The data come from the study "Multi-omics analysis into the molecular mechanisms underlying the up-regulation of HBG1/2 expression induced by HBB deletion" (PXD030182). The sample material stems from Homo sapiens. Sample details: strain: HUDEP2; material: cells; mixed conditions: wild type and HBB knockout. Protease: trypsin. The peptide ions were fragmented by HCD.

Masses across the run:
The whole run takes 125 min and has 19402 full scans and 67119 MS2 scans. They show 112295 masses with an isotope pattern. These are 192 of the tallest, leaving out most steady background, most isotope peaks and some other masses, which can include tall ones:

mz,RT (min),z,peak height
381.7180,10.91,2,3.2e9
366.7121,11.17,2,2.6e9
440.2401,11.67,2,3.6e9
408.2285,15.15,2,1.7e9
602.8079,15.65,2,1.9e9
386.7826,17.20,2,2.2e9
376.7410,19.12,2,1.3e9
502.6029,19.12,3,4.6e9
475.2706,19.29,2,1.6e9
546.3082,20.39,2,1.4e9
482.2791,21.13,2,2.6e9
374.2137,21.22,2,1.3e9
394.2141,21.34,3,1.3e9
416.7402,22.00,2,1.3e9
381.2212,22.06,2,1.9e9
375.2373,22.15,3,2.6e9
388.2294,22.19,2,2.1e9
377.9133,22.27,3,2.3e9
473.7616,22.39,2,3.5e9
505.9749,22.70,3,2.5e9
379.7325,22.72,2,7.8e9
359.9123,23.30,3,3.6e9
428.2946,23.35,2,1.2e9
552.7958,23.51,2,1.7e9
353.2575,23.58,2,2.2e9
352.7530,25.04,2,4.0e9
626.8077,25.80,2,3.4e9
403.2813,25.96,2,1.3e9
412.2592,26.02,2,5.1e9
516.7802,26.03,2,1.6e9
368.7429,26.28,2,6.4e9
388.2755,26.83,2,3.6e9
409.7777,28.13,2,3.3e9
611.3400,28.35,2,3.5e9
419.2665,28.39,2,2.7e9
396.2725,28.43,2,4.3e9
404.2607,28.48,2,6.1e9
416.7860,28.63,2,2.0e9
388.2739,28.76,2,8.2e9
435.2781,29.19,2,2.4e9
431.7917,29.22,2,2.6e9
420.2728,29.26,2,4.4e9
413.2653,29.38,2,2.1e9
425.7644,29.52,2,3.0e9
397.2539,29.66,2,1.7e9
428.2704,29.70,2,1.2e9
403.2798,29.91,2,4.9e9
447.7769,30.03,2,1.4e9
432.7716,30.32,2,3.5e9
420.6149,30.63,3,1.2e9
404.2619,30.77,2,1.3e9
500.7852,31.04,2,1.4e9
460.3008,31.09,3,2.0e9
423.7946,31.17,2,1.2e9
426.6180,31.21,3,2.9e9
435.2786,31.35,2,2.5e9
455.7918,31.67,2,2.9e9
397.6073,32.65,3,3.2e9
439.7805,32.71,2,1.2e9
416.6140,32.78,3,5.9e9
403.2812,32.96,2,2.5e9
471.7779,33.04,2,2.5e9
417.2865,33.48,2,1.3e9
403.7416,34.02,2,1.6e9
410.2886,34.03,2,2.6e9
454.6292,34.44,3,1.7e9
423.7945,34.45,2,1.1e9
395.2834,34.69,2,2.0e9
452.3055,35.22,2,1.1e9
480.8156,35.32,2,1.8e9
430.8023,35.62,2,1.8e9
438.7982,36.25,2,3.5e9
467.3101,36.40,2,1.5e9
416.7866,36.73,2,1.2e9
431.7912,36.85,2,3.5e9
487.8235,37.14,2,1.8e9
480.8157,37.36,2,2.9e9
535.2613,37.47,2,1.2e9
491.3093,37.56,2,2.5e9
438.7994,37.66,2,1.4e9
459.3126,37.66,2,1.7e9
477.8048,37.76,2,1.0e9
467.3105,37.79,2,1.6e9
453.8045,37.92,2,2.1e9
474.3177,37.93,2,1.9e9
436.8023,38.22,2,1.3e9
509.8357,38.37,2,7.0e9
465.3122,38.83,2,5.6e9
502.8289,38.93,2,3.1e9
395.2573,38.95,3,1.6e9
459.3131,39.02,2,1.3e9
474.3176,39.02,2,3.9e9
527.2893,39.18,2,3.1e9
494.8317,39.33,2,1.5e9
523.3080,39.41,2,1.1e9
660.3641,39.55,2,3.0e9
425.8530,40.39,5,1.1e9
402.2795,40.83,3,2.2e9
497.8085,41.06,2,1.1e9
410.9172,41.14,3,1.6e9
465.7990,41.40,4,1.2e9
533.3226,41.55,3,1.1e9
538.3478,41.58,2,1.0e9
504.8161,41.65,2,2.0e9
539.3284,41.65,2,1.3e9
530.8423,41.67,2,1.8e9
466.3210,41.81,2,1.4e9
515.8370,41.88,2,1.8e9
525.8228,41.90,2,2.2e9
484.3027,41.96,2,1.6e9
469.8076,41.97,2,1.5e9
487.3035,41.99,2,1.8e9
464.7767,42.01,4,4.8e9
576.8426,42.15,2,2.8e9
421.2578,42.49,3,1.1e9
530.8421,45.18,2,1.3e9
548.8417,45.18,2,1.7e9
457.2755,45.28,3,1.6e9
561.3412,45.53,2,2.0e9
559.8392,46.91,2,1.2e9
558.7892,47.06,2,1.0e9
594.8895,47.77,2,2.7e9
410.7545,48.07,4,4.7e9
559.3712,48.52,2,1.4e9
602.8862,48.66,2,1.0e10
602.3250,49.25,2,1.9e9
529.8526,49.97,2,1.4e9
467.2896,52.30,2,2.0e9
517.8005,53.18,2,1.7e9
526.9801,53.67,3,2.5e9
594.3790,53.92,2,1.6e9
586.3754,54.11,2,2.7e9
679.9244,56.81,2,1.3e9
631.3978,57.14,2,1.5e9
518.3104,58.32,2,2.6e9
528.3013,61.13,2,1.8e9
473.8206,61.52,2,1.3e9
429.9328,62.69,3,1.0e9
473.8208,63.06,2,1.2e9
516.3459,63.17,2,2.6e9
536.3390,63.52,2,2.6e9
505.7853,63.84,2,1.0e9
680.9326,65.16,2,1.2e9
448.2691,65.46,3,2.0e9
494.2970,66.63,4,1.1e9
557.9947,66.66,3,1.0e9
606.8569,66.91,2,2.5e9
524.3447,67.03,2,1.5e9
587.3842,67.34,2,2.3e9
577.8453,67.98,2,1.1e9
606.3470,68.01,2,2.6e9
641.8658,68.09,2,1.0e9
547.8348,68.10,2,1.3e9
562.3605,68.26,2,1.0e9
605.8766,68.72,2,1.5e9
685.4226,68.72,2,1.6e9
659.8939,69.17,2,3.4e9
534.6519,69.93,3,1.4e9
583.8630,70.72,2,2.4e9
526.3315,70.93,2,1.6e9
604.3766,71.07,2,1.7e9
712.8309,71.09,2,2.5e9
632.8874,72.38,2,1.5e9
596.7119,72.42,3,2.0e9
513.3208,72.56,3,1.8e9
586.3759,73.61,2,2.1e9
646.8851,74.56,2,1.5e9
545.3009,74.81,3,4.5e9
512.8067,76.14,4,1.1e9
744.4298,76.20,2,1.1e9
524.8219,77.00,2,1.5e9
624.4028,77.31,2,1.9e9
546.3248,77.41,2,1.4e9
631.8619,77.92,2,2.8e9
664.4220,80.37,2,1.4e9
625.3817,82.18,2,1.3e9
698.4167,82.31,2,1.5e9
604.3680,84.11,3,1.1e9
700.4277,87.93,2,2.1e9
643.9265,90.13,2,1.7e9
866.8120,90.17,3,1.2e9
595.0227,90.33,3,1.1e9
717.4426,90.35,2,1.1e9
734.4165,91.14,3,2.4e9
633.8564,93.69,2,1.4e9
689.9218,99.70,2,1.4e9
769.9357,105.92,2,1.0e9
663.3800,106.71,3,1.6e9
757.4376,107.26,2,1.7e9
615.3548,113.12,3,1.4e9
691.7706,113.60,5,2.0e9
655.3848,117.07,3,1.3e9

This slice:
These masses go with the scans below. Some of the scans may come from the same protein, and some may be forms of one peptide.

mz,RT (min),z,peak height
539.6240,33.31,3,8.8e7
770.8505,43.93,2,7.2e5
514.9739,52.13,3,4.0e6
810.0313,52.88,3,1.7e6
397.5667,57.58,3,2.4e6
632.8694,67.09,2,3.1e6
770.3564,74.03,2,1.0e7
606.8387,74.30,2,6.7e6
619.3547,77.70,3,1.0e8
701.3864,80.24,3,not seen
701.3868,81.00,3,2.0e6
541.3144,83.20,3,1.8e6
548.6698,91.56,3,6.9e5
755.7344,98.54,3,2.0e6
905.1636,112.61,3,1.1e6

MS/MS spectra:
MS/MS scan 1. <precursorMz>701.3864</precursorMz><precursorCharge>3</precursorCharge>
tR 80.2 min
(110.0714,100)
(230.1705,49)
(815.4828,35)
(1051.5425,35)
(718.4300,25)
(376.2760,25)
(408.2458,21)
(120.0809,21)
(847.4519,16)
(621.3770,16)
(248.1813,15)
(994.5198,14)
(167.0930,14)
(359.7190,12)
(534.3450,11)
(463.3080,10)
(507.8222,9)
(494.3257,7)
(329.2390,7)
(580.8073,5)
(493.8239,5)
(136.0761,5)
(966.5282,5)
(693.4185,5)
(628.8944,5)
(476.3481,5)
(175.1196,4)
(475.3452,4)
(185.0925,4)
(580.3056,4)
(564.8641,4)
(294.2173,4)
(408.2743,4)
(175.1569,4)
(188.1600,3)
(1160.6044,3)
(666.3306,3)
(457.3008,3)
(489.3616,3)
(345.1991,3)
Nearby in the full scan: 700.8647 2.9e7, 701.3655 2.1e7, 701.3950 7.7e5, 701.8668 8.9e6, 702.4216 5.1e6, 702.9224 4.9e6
Suggested sequence: (tmt)-VQGADFFGHVPPSASK(tmt)
P(correct): 99%
Runners-up: none in contention
Matched peaks: 110.0714 -> Imm-H, 230.1705 -> tag ion, 815.4828 -> y6, 1051.5425 -> b8, 718.4300 -> y5, 376.2760 -> y1, 408.2458 -> y6(2+), 120.0809 -> Imm-F, 847.4519 -> b6, 621.3770 -> y4, 994.5198 -> b7, 359.7190 -> y5(2+), 534.3450 -> y3, 463.3080 -> y2, 329.2390 -> b1, 966.5282 -> a7, 185.0925 -> internal PS, 457.3008 -> b2

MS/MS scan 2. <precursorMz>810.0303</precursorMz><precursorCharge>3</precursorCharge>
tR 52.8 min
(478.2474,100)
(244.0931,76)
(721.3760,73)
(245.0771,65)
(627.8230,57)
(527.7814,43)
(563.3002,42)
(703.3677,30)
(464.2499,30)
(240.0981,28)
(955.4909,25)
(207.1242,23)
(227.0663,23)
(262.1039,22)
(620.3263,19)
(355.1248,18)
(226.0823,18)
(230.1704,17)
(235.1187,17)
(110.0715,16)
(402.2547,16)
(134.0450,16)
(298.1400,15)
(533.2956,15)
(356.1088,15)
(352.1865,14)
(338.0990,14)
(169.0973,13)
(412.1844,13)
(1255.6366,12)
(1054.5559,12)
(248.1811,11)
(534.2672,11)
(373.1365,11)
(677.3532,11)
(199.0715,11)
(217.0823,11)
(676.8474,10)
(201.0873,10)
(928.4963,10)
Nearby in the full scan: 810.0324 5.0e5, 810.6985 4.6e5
Suggested sequence: (tmt)-TAMSTPHVAEPAENEQDEQD
P(correct): 99%
Runners-up: none in contention
Matched peaks: 478.2474 -> b7(2+), 244.0931 -> y2-18, 721.3760 -> b5, 245.0771 -> y2-17, 627.8230 -> b10(2+), 527.7814 -> b8(2+), 563.3002 -> b9(2+), 703.3677 -> b5-18, 955.4909 -> b7, 207.1242 -> internal PH-28, 262.1039 -> y2, 620.3263 -> b4, 230.1704 -> tag ion, 235.1187 -> internal PH, 110.0715 -> Imm-H, 402.2547 -> b2, 134.0450 -> y1, 298.1400 -> internal AEP, 533.2956 -> b3, 169.0973 -> internal PA, 412.1844 -> internal PAEN, 1054.5559 -> b8, 534.2672 -> internal PHVAE, 373.1365 -> y3-18, 201.0873 -> internal AE

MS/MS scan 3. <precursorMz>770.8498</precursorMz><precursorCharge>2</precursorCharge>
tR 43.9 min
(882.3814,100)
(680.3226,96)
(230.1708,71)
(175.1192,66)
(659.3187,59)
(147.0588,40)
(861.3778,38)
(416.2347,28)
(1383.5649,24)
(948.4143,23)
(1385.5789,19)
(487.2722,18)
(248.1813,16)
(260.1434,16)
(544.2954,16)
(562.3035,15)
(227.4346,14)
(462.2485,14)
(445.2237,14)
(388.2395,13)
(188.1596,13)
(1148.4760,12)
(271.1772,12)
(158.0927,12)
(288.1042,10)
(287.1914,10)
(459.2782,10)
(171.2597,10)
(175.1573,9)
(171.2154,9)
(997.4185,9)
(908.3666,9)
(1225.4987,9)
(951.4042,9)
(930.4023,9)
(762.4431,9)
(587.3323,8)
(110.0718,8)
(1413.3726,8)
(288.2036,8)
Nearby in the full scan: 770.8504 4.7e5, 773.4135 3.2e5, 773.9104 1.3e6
Suggested sequence: [+229.1629]-GEAGN[+0.9840]SDSMC[+71.0371]LR
P(correct): 90%
Runners-up: none in contention
Matched peaks: 882.3814 -> y7, 680.3226 -> y5, 230.1708 -> tag ion, 175.1192 -> y1, 659.3187 -> b5, 861.3778 -> b7, 416.2347 -> b2, 948.4143 -> b8, 487.2722 -> b3, 544.2954 -> b4, 462.2485 -> y3, 445.2237 -> y3-17, 388.2395 -> a2, 271.1772 -> y2-17, 158.0927 -> y1-17, 287.1914 -> b1, 459.2782 -> a3, 997.4185 -> y8, 930.4023 -> b8-18, 288.2036 -> y2

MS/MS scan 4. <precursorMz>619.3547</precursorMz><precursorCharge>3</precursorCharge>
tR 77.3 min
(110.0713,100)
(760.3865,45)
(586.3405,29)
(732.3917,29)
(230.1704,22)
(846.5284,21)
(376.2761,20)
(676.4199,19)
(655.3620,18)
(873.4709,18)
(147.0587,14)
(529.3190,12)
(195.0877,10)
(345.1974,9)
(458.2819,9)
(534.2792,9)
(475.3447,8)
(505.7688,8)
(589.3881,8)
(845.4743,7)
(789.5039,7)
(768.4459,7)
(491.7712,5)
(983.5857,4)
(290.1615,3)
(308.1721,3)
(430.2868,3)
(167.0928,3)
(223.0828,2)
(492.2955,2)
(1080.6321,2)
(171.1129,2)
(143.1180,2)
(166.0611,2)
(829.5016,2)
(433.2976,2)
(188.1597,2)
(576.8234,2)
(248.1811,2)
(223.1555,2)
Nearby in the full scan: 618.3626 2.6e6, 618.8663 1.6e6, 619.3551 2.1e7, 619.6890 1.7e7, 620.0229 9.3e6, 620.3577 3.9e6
Suggested sequence: [+229.1629]-DLAGC[+71.0371]IHGLSNVK[+229.1629]
P(correct): 90%
Runners-up: none in contention
Matched peaks: 110.0713 -> Imm-H, 760.3865 -> b5, 586.3405 -> b4, 732.3917 -> a5, 230.1704 -> tag ion, 846.5284 -> y6, 376.2761 -> y1, 676.4199 -> y4, 655.3620 -> y10-18(2+), 873.4709 -> b6, 529.3190 -> b3, 195.0877 -> internal HG, 345.1974 -> b1, 458.2819 -> b2, 534.2792 -> b8(2+), 475.3447 -> y2, 505.7688 -> b7(2+), 589.3881 -> y3, 845.4743 -> a6, 789.5039 -> y5, 983.5857 -> y7, 308.1721 -> internal IHG, 430.2868 -> a2, 167.0928 -> internal HG-28, 492.2955 -> y7(2+), 171.1129 -> internal GL, 143.1180 -> internal GL-28, 829.5016 -> y6-17

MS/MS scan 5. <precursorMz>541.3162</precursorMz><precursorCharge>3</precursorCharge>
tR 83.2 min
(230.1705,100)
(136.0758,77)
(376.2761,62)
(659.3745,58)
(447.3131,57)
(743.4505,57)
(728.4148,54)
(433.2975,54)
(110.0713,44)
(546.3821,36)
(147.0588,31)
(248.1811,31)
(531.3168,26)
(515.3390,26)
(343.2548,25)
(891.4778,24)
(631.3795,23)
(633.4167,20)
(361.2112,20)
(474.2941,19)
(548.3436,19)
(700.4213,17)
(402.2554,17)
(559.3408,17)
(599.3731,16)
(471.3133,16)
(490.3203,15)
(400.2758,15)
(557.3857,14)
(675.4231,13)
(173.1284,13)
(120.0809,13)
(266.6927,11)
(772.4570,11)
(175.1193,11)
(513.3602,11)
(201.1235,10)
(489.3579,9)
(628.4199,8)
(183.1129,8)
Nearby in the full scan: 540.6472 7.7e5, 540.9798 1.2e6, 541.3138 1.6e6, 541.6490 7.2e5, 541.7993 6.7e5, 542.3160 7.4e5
Suggested sequence: [+229.1629]-MIGQIC[+71.0371]EVAK[+229.1629] via the M+1 peak
P(correct): 90%
Runners-up: none in contention
Matched peaks: 230.1705 -> tag ion, 376.2761 -> y1, 659.3745 -> b4, 447.3131 -> y2, 546.3821 -> y3, 531.3168 -> b3, 631.3795 -> a4, 361.2112 -> b1, 474.2941 -> b2, 675.4231 -> y4, 772.4570 -> b5

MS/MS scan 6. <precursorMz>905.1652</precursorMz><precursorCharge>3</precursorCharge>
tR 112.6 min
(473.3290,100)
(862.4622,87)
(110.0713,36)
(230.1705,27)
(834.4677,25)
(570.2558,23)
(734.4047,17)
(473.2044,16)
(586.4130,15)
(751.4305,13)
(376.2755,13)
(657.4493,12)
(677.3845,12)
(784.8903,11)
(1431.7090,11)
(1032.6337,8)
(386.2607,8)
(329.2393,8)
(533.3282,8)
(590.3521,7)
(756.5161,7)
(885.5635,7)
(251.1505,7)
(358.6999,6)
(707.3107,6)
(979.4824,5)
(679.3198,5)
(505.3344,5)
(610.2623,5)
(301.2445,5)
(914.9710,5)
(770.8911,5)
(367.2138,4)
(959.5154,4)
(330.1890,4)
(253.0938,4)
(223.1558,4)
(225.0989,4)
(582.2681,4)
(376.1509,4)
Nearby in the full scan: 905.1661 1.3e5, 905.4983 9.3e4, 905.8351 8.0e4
Suggested sequence: (tmt)-VGFGSGQPPPYDHLFEVALPK(tmt)
P(correct): 99%
Runners-up: none in contention
Matched peaks: 473.3290 -> y2, 862.4622 -> b7, 110.0713 -> Imm-H, 230.1705 -> tag ion, 834.4677 -> a7, 570.2558 -> internal PPPYD, 734.4047 -> b6, 473.2044 -> internal PPYD, 586.4130 -> y3, 376.2755 -> y1, 657.4493 -> y4, 677.3845 -> b5, 784.8903 -> b13(2+), 1431.7090 -> b12, 1032.6337 -> y7, 386.2607 -> b2, 329.2393 -> b1, 533.3282 -> b3, 590.3521 -> b4, 756.5161 -> y5, 885.5635 -> y6, 251.1505 -> internal HL, 707.3107 -> internal PPPYDH, 979.4824 -> b16(2+), 505.3344 -> a3, 610.2623 -> internal PPYDH, 301.2445 -> a1, 914.9710 -> b15(2+), 959.5154 -> b8, 253.0938 -> internal DH, 223.1558 -> internal HL-28, 225.0989 -> internal DH-28, 376.1509 -> internal PYD

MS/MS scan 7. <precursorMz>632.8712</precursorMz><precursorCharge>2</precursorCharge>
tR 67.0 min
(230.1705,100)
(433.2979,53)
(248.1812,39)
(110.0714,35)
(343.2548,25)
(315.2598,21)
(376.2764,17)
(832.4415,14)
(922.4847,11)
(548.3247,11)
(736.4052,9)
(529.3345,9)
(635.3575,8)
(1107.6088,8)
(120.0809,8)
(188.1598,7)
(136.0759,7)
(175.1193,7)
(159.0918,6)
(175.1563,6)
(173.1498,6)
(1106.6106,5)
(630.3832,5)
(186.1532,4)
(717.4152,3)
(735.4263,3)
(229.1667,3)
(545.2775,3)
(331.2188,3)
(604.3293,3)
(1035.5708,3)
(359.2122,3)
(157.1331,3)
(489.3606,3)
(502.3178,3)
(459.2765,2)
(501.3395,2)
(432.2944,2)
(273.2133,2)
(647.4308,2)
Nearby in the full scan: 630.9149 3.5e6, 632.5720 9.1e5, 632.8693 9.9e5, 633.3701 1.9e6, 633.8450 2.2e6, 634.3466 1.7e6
Suggested sequence: (tmt)-IWTSN(deam)GK(tmt)
P(correct): 99%
Runners-up: none in contention
Matched peaks: 230.1705 -> tag ion, 433.2979 -> y2, 343.2548 -> b1, 315.2598 -> a1, 376.2764 -> y1, 832.4415 -> b5, 922.4847 -> y6, 548.3247 -> y3, 736.4052 -> y5, 529.3345 -> b2, 635.3575 -> y4, 159.0918 -> Imm-W, 630.3832 -> b3, 717.4152 -> b4, 501.3395 -> a2

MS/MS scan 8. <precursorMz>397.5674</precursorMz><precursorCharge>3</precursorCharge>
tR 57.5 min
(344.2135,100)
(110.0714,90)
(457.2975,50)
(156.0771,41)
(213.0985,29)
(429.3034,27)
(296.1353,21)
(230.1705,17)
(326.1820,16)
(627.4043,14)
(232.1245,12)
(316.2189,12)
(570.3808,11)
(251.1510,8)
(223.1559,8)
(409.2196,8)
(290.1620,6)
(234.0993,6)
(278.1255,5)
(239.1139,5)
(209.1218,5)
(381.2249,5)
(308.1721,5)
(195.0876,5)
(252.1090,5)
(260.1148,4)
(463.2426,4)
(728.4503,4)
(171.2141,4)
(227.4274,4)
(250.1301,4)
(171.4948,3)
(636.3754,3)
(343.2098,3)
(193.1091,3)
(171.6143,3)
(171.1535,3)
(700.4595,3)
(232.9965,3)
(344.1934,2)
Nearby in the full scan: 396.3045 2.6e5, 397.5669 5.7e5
Suggested sequence: (tmt)-NLLGTHLGH
P(correct): 99%
Runners-up: none in contention
Matched peaks: 344.2135 -> b1, 110.0714 -> Imm-H, 457.2975 -> b2, 156.0771 -> y1, 213.0985 -> y2, 429.3034 -> a2, 296.1353 -> internal GTH, 230.1705 -> tag ion, 326.1820 -> y3, 627.4043 -> b4, 232.1245 -> y4(2+), 316.2189 -> a1, 570.3808 -> b3, 251.1510 -> internal HL, 223.1559 -> internal HL-28, 409.2196 -> internal LGTH, 278.1255 -> internal GTH-18, 239.1139 -> internal TH, 308.1721 -> y3-18, 195.0876 -> y2-18, 463.2426 -> y4, 728.4503 -> b5, 700.4595 -> a5

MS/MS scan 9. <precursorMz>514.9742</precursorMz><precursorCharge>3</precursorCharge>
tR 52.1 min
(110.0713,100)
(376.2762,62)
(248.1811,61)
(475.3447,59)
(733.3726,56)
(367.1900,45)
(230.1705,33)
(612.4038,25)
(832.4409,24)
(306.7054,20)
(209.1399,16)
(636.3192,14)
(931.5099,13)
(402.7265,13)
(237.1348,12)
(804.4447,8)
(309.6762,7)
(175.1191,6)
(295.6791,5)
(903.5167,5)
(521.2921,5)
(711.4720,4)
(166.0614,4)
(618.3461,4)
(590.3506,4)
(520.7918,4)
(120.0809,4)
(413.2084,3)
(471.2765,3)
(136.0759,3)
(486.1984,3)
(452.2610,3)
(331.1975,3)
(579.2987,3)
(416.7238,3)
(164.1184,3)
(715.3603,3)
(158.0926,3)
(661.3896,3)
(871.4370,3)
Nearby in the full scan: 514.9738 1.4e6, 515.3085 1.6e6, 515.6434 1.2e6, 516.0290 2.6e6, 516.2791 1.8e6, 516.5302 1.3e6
Suggested sequence: (tmt)-PGSFDVVHVK(tmt)
P(correct): 99%
Runners-up: none in contention
Matched peaks: 110.0713 -> Imm-H, 376.2762 -> y1, 475.3447 -> y2, 733.3726 -> b5, 230.1705 -> tag ion, 612.4038 -> y3, 832.4409 -> b6, 306.7054 -> y3(2+), 209.1399 -> internal VH-28, 931.5099 -> b7, 237.1348 -> internal VH, 804.4447 -> a6, 903.5167 -> a7, 711.4720 -> y4, 618.3461 -> b4, 590.3506 -> a4, 120.0809 -> Imm-F, 471.2765 -> b3, 715.3603 -> b5-18

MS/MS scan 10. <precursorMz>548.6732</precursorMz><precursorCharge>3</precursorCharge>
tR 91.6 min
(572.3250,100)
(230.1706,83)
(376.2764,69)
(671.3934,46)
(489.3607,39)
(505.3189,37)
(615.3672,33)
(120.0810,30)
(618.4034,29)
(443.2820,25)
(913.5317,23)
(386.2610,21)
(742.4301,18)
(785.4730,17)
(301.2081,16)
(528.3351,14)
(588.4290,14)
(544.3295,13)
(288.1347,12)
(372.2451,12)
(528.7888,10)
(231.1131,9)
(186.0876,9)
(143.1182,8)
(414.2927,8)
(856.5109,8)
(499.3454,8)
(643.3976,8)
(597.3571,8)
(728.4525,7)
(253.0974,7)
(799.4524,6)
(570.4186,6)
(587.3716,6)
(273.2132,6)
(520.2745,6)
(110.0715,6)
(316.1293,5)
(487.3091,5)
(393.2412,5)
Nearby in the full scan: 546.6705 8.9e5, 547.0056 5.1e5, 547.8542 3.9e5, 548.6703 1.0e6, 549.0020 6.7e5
Suggested sequence: (tmt)-AINSLGAGIIEK(tmt)
P(correct): 99%
Runners-up: none in contention
Matched peaks: 230.1706 -> tag ion, 376.2764 -> y1, 505.3189 -> y2, 615.3672 -> b4, 618.4034 -> y3, 913.5317 -> b8, 785.4730 -> b6, 301.2081 -> b1, 528.3351 -> b3, 186.0876 -> internal GAG, 414.2927 -> b2, 856.5109 -> b7, 597.3571 -> b4-18, 728.4525 -> b5, 587.3716 -> a4, 273.2132 -> a1, 487.3091 -> y2-18

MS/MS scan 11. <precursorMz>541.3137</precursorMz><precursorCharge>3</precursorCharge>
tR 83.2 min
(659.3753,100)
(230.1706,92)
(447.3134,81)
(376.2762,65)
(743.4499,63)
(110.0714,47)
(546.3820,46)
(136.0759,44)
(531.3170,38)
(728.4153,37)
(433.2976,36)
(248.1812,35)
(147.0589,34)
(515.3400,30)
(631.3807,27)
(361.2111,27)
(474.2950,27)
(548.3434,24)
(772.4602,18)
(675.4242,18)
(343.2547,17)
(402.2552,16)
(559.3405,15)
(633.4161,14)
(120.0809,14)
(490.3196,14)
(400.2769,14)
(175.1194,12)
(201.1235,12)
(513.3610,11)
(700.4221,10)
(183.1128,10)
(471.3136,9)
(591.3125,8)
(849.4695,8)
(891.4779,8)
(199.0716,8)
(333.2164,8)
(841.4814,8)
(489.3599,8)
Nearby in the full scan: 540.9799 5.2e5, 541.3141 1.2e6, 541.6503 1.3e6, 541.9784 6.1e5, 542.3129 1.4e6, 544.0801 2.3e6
Suggested sequence: [+229.1629]-MIGQIC[+71.0371]EVAK[+229.1629] via the M+1 peak
P(correct): 90%
Runners-up: none in contention
Matched peaks: 659.3753 -> b4, 230.1706 -> tag ion, 447.3134 -> y2, 376.2762 -> y1, 546.3820 -> y3, 531.3170 -> b3, 631.3807 -> a4, 361.2111 -> b1, 474.2950 -> b2, 772.4602 -> b5, 675.4242 -> y4, 849.4695 -> y5, 333.2164 -> a1

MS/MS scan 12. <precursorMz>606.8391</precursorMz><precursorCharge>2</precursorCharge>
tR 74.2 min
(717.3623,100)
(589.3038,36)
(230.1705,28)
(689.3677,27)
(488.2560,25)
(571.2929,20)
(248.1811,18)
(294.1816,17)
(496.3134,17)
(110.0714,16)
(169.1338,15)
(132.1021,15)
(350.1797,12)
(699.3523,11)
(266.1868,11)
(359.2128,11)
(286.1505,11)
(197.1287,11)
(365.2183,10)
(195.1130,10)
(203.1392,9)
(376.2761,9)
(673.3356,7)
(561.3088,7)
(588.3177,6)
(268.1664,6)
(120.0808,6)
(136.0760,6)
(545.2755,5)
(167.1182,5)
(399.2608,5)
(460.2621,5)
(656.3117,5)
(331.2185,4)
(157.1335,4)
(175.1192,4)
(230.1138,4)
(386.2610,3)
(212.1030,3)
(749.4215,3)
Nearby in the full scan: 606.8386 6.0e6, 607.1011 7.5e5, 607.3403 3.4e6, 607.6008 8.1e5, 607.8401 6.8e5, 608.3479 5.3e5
Suggested sequence: (tmt)-EETQPPVAL
P(correct): 99%
Runners-up: none in contention
Matched peaks: 717.3623 -> b4, 589.3038 -> b3, 230.1705 -> tag ion, 689.3677 -> a4, 488.2560 -> b2, 571.2929 -> b3-18, 294.1816 -> internal PPV, 496.3134 -> y5, 169.1338 -> internal PV-28, 132.1021 -> y1, 699.3523 -> b4-18, 359.2128 -> b1, 197.1287 -> internal PV, 365.2183 -> internal PPVA, 195.1130 -> internal PP, 203.1392 -> y2, 561.3088 -> a3, 268.1664 -> internal PVA, 167.1182 -> internal PP-28, 399.2608 -> y4, 460.2621 -> a2, 331.2185 -> a1, 230.1138 -> internal TQ, 212.1030 -> internal TQ-18

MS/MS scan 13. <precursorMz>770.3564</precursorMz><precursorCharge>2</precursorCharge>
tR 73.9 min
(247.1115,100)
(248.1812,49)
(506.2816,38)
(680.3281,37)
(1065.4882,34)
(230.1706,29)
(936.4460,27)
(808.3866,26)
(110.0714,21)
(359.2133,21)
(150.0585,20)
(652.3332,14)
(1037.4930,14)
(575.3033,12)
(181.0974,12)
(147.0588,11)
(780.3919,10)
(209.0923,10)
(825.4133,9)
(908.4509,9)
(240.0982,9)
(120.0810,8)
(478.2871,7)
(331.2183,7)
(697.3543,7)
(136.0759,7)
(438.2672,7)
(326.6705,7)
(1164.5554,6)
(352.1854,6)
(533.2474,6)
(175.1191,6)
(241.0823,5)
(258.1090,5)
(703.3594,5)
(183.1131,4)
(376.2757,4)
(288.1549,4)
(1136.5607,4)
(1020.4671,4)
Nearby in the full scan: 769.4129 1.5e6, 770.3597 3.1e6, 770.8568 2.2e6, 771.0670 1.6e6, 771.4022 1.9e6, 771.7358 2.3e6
Suggested sequence: [+229.1629]-EFC[+71.0371]QQEVEPM
P(correct): 90%
Runners-up: none in contention
Matched peaks: 247.1115 -> y2, 506.2816 -> b2, 680.3281 -> b3, 1065.4882 -> b6, 230.1706 -> tag ion, 936.4460 -> b5, 808.3866 -> b4, 359.2133 -> b1, 150.0585 -> y1, 652.3332 -> a3, 1037.4930 -> a6, 780.3919 -> a4, 908.4509 -> a5, 240.0982 -> internal QE-18, 120.0810 -> Imm-F, 478.2871 -> a2, 331.2183 -> a1, 1164.5554 -> b7, 258.1090 -> internal QE, 1136.5607 -> a7

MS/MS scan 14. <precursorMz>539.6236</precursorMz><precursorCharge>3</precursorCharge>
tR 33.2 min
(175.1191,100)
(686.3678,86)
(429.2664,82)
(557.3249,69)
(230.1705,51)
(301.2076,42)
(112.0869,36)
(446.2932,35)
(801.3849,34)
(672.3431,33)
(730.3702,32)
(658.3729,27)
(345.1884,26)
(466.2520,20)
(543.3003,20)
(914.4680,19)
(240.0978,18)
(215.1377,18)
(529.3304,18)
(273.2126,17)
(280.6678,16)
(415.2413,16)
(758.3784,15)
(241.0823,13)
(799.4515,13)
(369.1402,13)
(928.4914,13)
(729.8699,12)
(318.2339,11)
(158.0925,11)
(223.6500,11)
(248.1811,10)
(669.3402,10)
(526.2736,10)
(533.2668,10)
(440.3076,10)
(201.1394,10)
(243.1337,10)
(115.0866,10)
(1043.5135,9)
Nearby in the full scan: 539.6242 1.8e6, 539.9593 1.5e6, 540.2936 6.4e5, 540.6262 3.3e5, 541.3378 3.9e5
Suggested sequence: (tmt)-AQQELEEQTRR
P(correct): 99%
Runners-up: none in contention
Matched peaks: 175.1191 -> y1, 686.3678 -> b4, 429.2664 -> b2, 557.3249 -> b3, 230.1705 -> tag ion, 301.2076 -> b1, 112.0869 -> Imm-R-17, 801.3849 -> y6-17, 672.3431 -> y5-17, 658.3729 -> a4, 345.1884 -> y5(2+), 466.2520 -> y7(2+), 543.3003 -> y4-17, 914.4680 -> y7-17, 215.1377 -> internal EL-28, 529.3304 -> a3, 273.2126 -> a1, 280.6678 -> y4(2+), 415.2413 -> y3-17, 799.4515 -> b5, 928.4914 -> b6, 158.0925 -> y1-17, 669.3402 -> b4-17, 243.1337 -> internal EL, 1043.5135 -> y8-17

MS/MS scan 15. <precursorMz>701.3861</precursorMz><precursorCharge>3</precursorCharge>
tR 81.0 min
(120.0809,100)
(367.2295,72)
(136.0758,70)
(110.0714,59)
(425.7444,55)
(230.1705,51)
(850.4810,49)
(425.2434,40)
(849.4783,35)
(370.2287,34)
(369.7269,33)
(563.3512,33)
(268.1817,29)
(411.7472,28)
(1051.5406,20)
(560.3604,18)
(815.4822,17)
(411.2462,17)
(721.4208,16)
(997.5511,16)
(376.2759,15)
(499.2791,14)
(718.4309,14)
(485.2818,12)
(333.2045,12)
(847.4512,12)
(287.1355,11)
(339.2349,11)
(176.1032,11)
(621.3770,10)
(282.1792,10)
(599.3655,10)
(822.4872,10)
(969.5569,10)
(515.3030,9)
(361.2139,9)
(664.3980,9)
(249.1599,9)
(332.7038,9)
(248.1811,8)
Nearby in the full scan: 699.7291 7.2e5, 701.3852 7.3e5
The same precursor as scan 1. Recurring here: that scan's b6, b8, y1, y4, y5 and y6.
Suggested sequence: (tmt)-VQGADFFGHVPPSASK(tmt)
P(correct): 90%
Runners-up: none in contention
Matched peaks: 120.0809 -> Imm-F, 110.0714 -> Imm-H, 230.1705 -> tag ion, 1051.5406 -> b8, 815.4822 -> y6, 376.2759 -> y1, 718.4309 -> y5, 847.4512 -> b6, 621.3770 -> y4

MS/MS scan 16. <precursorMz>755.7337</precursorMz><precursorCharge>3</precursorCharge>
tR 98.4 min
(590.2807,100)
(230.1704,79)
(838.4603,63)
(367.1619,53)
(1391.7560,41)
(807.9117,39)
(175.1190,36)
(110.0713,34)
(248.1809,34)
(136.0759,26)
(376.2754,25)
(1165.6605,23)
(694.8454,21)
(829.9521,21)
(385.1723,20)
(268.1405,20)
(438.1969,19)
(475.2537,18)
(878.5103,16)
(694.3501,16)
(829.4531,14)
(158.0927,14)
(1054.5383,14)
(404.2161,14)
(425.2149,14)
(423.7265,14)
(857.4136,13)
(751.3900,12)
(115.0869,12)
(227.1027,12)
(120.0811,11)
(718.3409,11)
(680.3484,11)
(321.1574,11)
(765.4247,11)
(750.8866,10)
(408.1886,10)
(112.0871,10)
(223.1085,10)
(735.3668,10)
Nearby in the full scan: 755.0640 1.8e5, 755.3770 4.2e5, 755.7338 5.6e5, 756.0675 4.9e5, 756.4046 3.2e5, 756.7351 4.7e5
Suggested sequence: [+229.1629]-C[+71.0371]ADQRPESSLLNLISYR
P(correct): 90%
Runners-up: none in contention
Matched peaks: 590.2807 -> b3, 230.1704 -> tag ion, 838.4603 -> y14(2+), 1391.7560 -> y12, 807.9117 -> b12(2+), 175.1190 -> y1, 136.0759 -> Imm-Y, 1165.6605 -> y10, 694.8454 -> b10(2+) isotope, 829.9521 -> y14-17(2+), 475.2537 -> b2, 878.5103 -> y7, 694.3501 -> b10(2+), 829.4531 -> y14-18(2+), 158.0927 -> y1-17, 404.2161 -> b1, 425.2149 -> y3, 857.4136 -> b5-17, 751.3900 -> b11(2+) isotope, 227.1027 -> internal PE, 718.3409 -> b4, 321.1574 -> y2-17, 765.4247 -> y6, 750.8866 -> b11(2+), 408.1886 -> y3-17, 112.0871 -> Imm-R-17

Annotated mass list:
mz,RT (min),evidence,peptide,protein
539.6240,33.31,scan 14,(tmt)-AQQELEEQTRR,MSN
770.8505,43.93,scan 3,[+229.1629]-GEAGN[+0.9840]SDSMC[+71.0371]LR,MKI67
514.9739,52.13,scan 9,(tmt)-PGSFDVVHVK(tmt),RPS4X (or a close relative)
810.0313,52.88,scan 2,(tmt)-TAMSTPHVAEPAENEQDEQD,MSN
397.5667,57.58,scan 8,(tmt)-NLLGTHLGH,TSC2
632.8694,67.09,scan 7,(tmt)-IWTSN(deam)GK(tmt),KDM1B
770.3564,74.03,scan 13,[+229.1629]-EFC[+71.0371]QQEVEPM,OTUB1
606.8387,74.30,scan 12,(tmt)-EETQPPVAL,SERBP1
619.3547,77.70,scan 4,[+229.1629]-DLAGC[+71.0371]IHGLSNVK[+229.1629],IDH2
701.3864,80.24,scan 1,(tmt)-VQGADFFGHVPPSASK(tmt),KDM1B
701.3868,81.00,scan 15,(tmt)-VQGADFFGHVPPSASK(tmt),KDM1B
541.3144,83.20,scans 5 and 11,[+229.1629]-MIGQIC[+71.0371]EVAK[+229.1629] via the M+1 peak,TSC2
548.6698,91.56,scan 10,(tmt)-AINSLGAGIIEK(tmt),KDM1B
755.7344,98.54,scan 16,[+229.1629]-C[+71.0371]ADQRPESSLLNLISYR,TSC2
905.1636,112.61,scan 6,(tmt)-VGFGSGQPPPYDHLFEVALPK(tmt),TSC1

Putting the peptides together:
- Scans 1, 7, 10 and 15: 3 peptides of Lysine-specific histone demethylase 2 (KDM1B, Q8NB78). These scans cover residues 116-122, 650-661 and 675-690 of its 822 residues.
- Scans 2 and 14: 2 peptides of Moesin (MSN, P26038). These scans cover residues 361-371 and 465-484 of its 577 residues.
- Scans 5, 8, 11 and 16: 3 peptides of Tuberin (TSC2, P49815). These scans cover residues 60-69, 262-270 and 414-430 of its 1807 residues.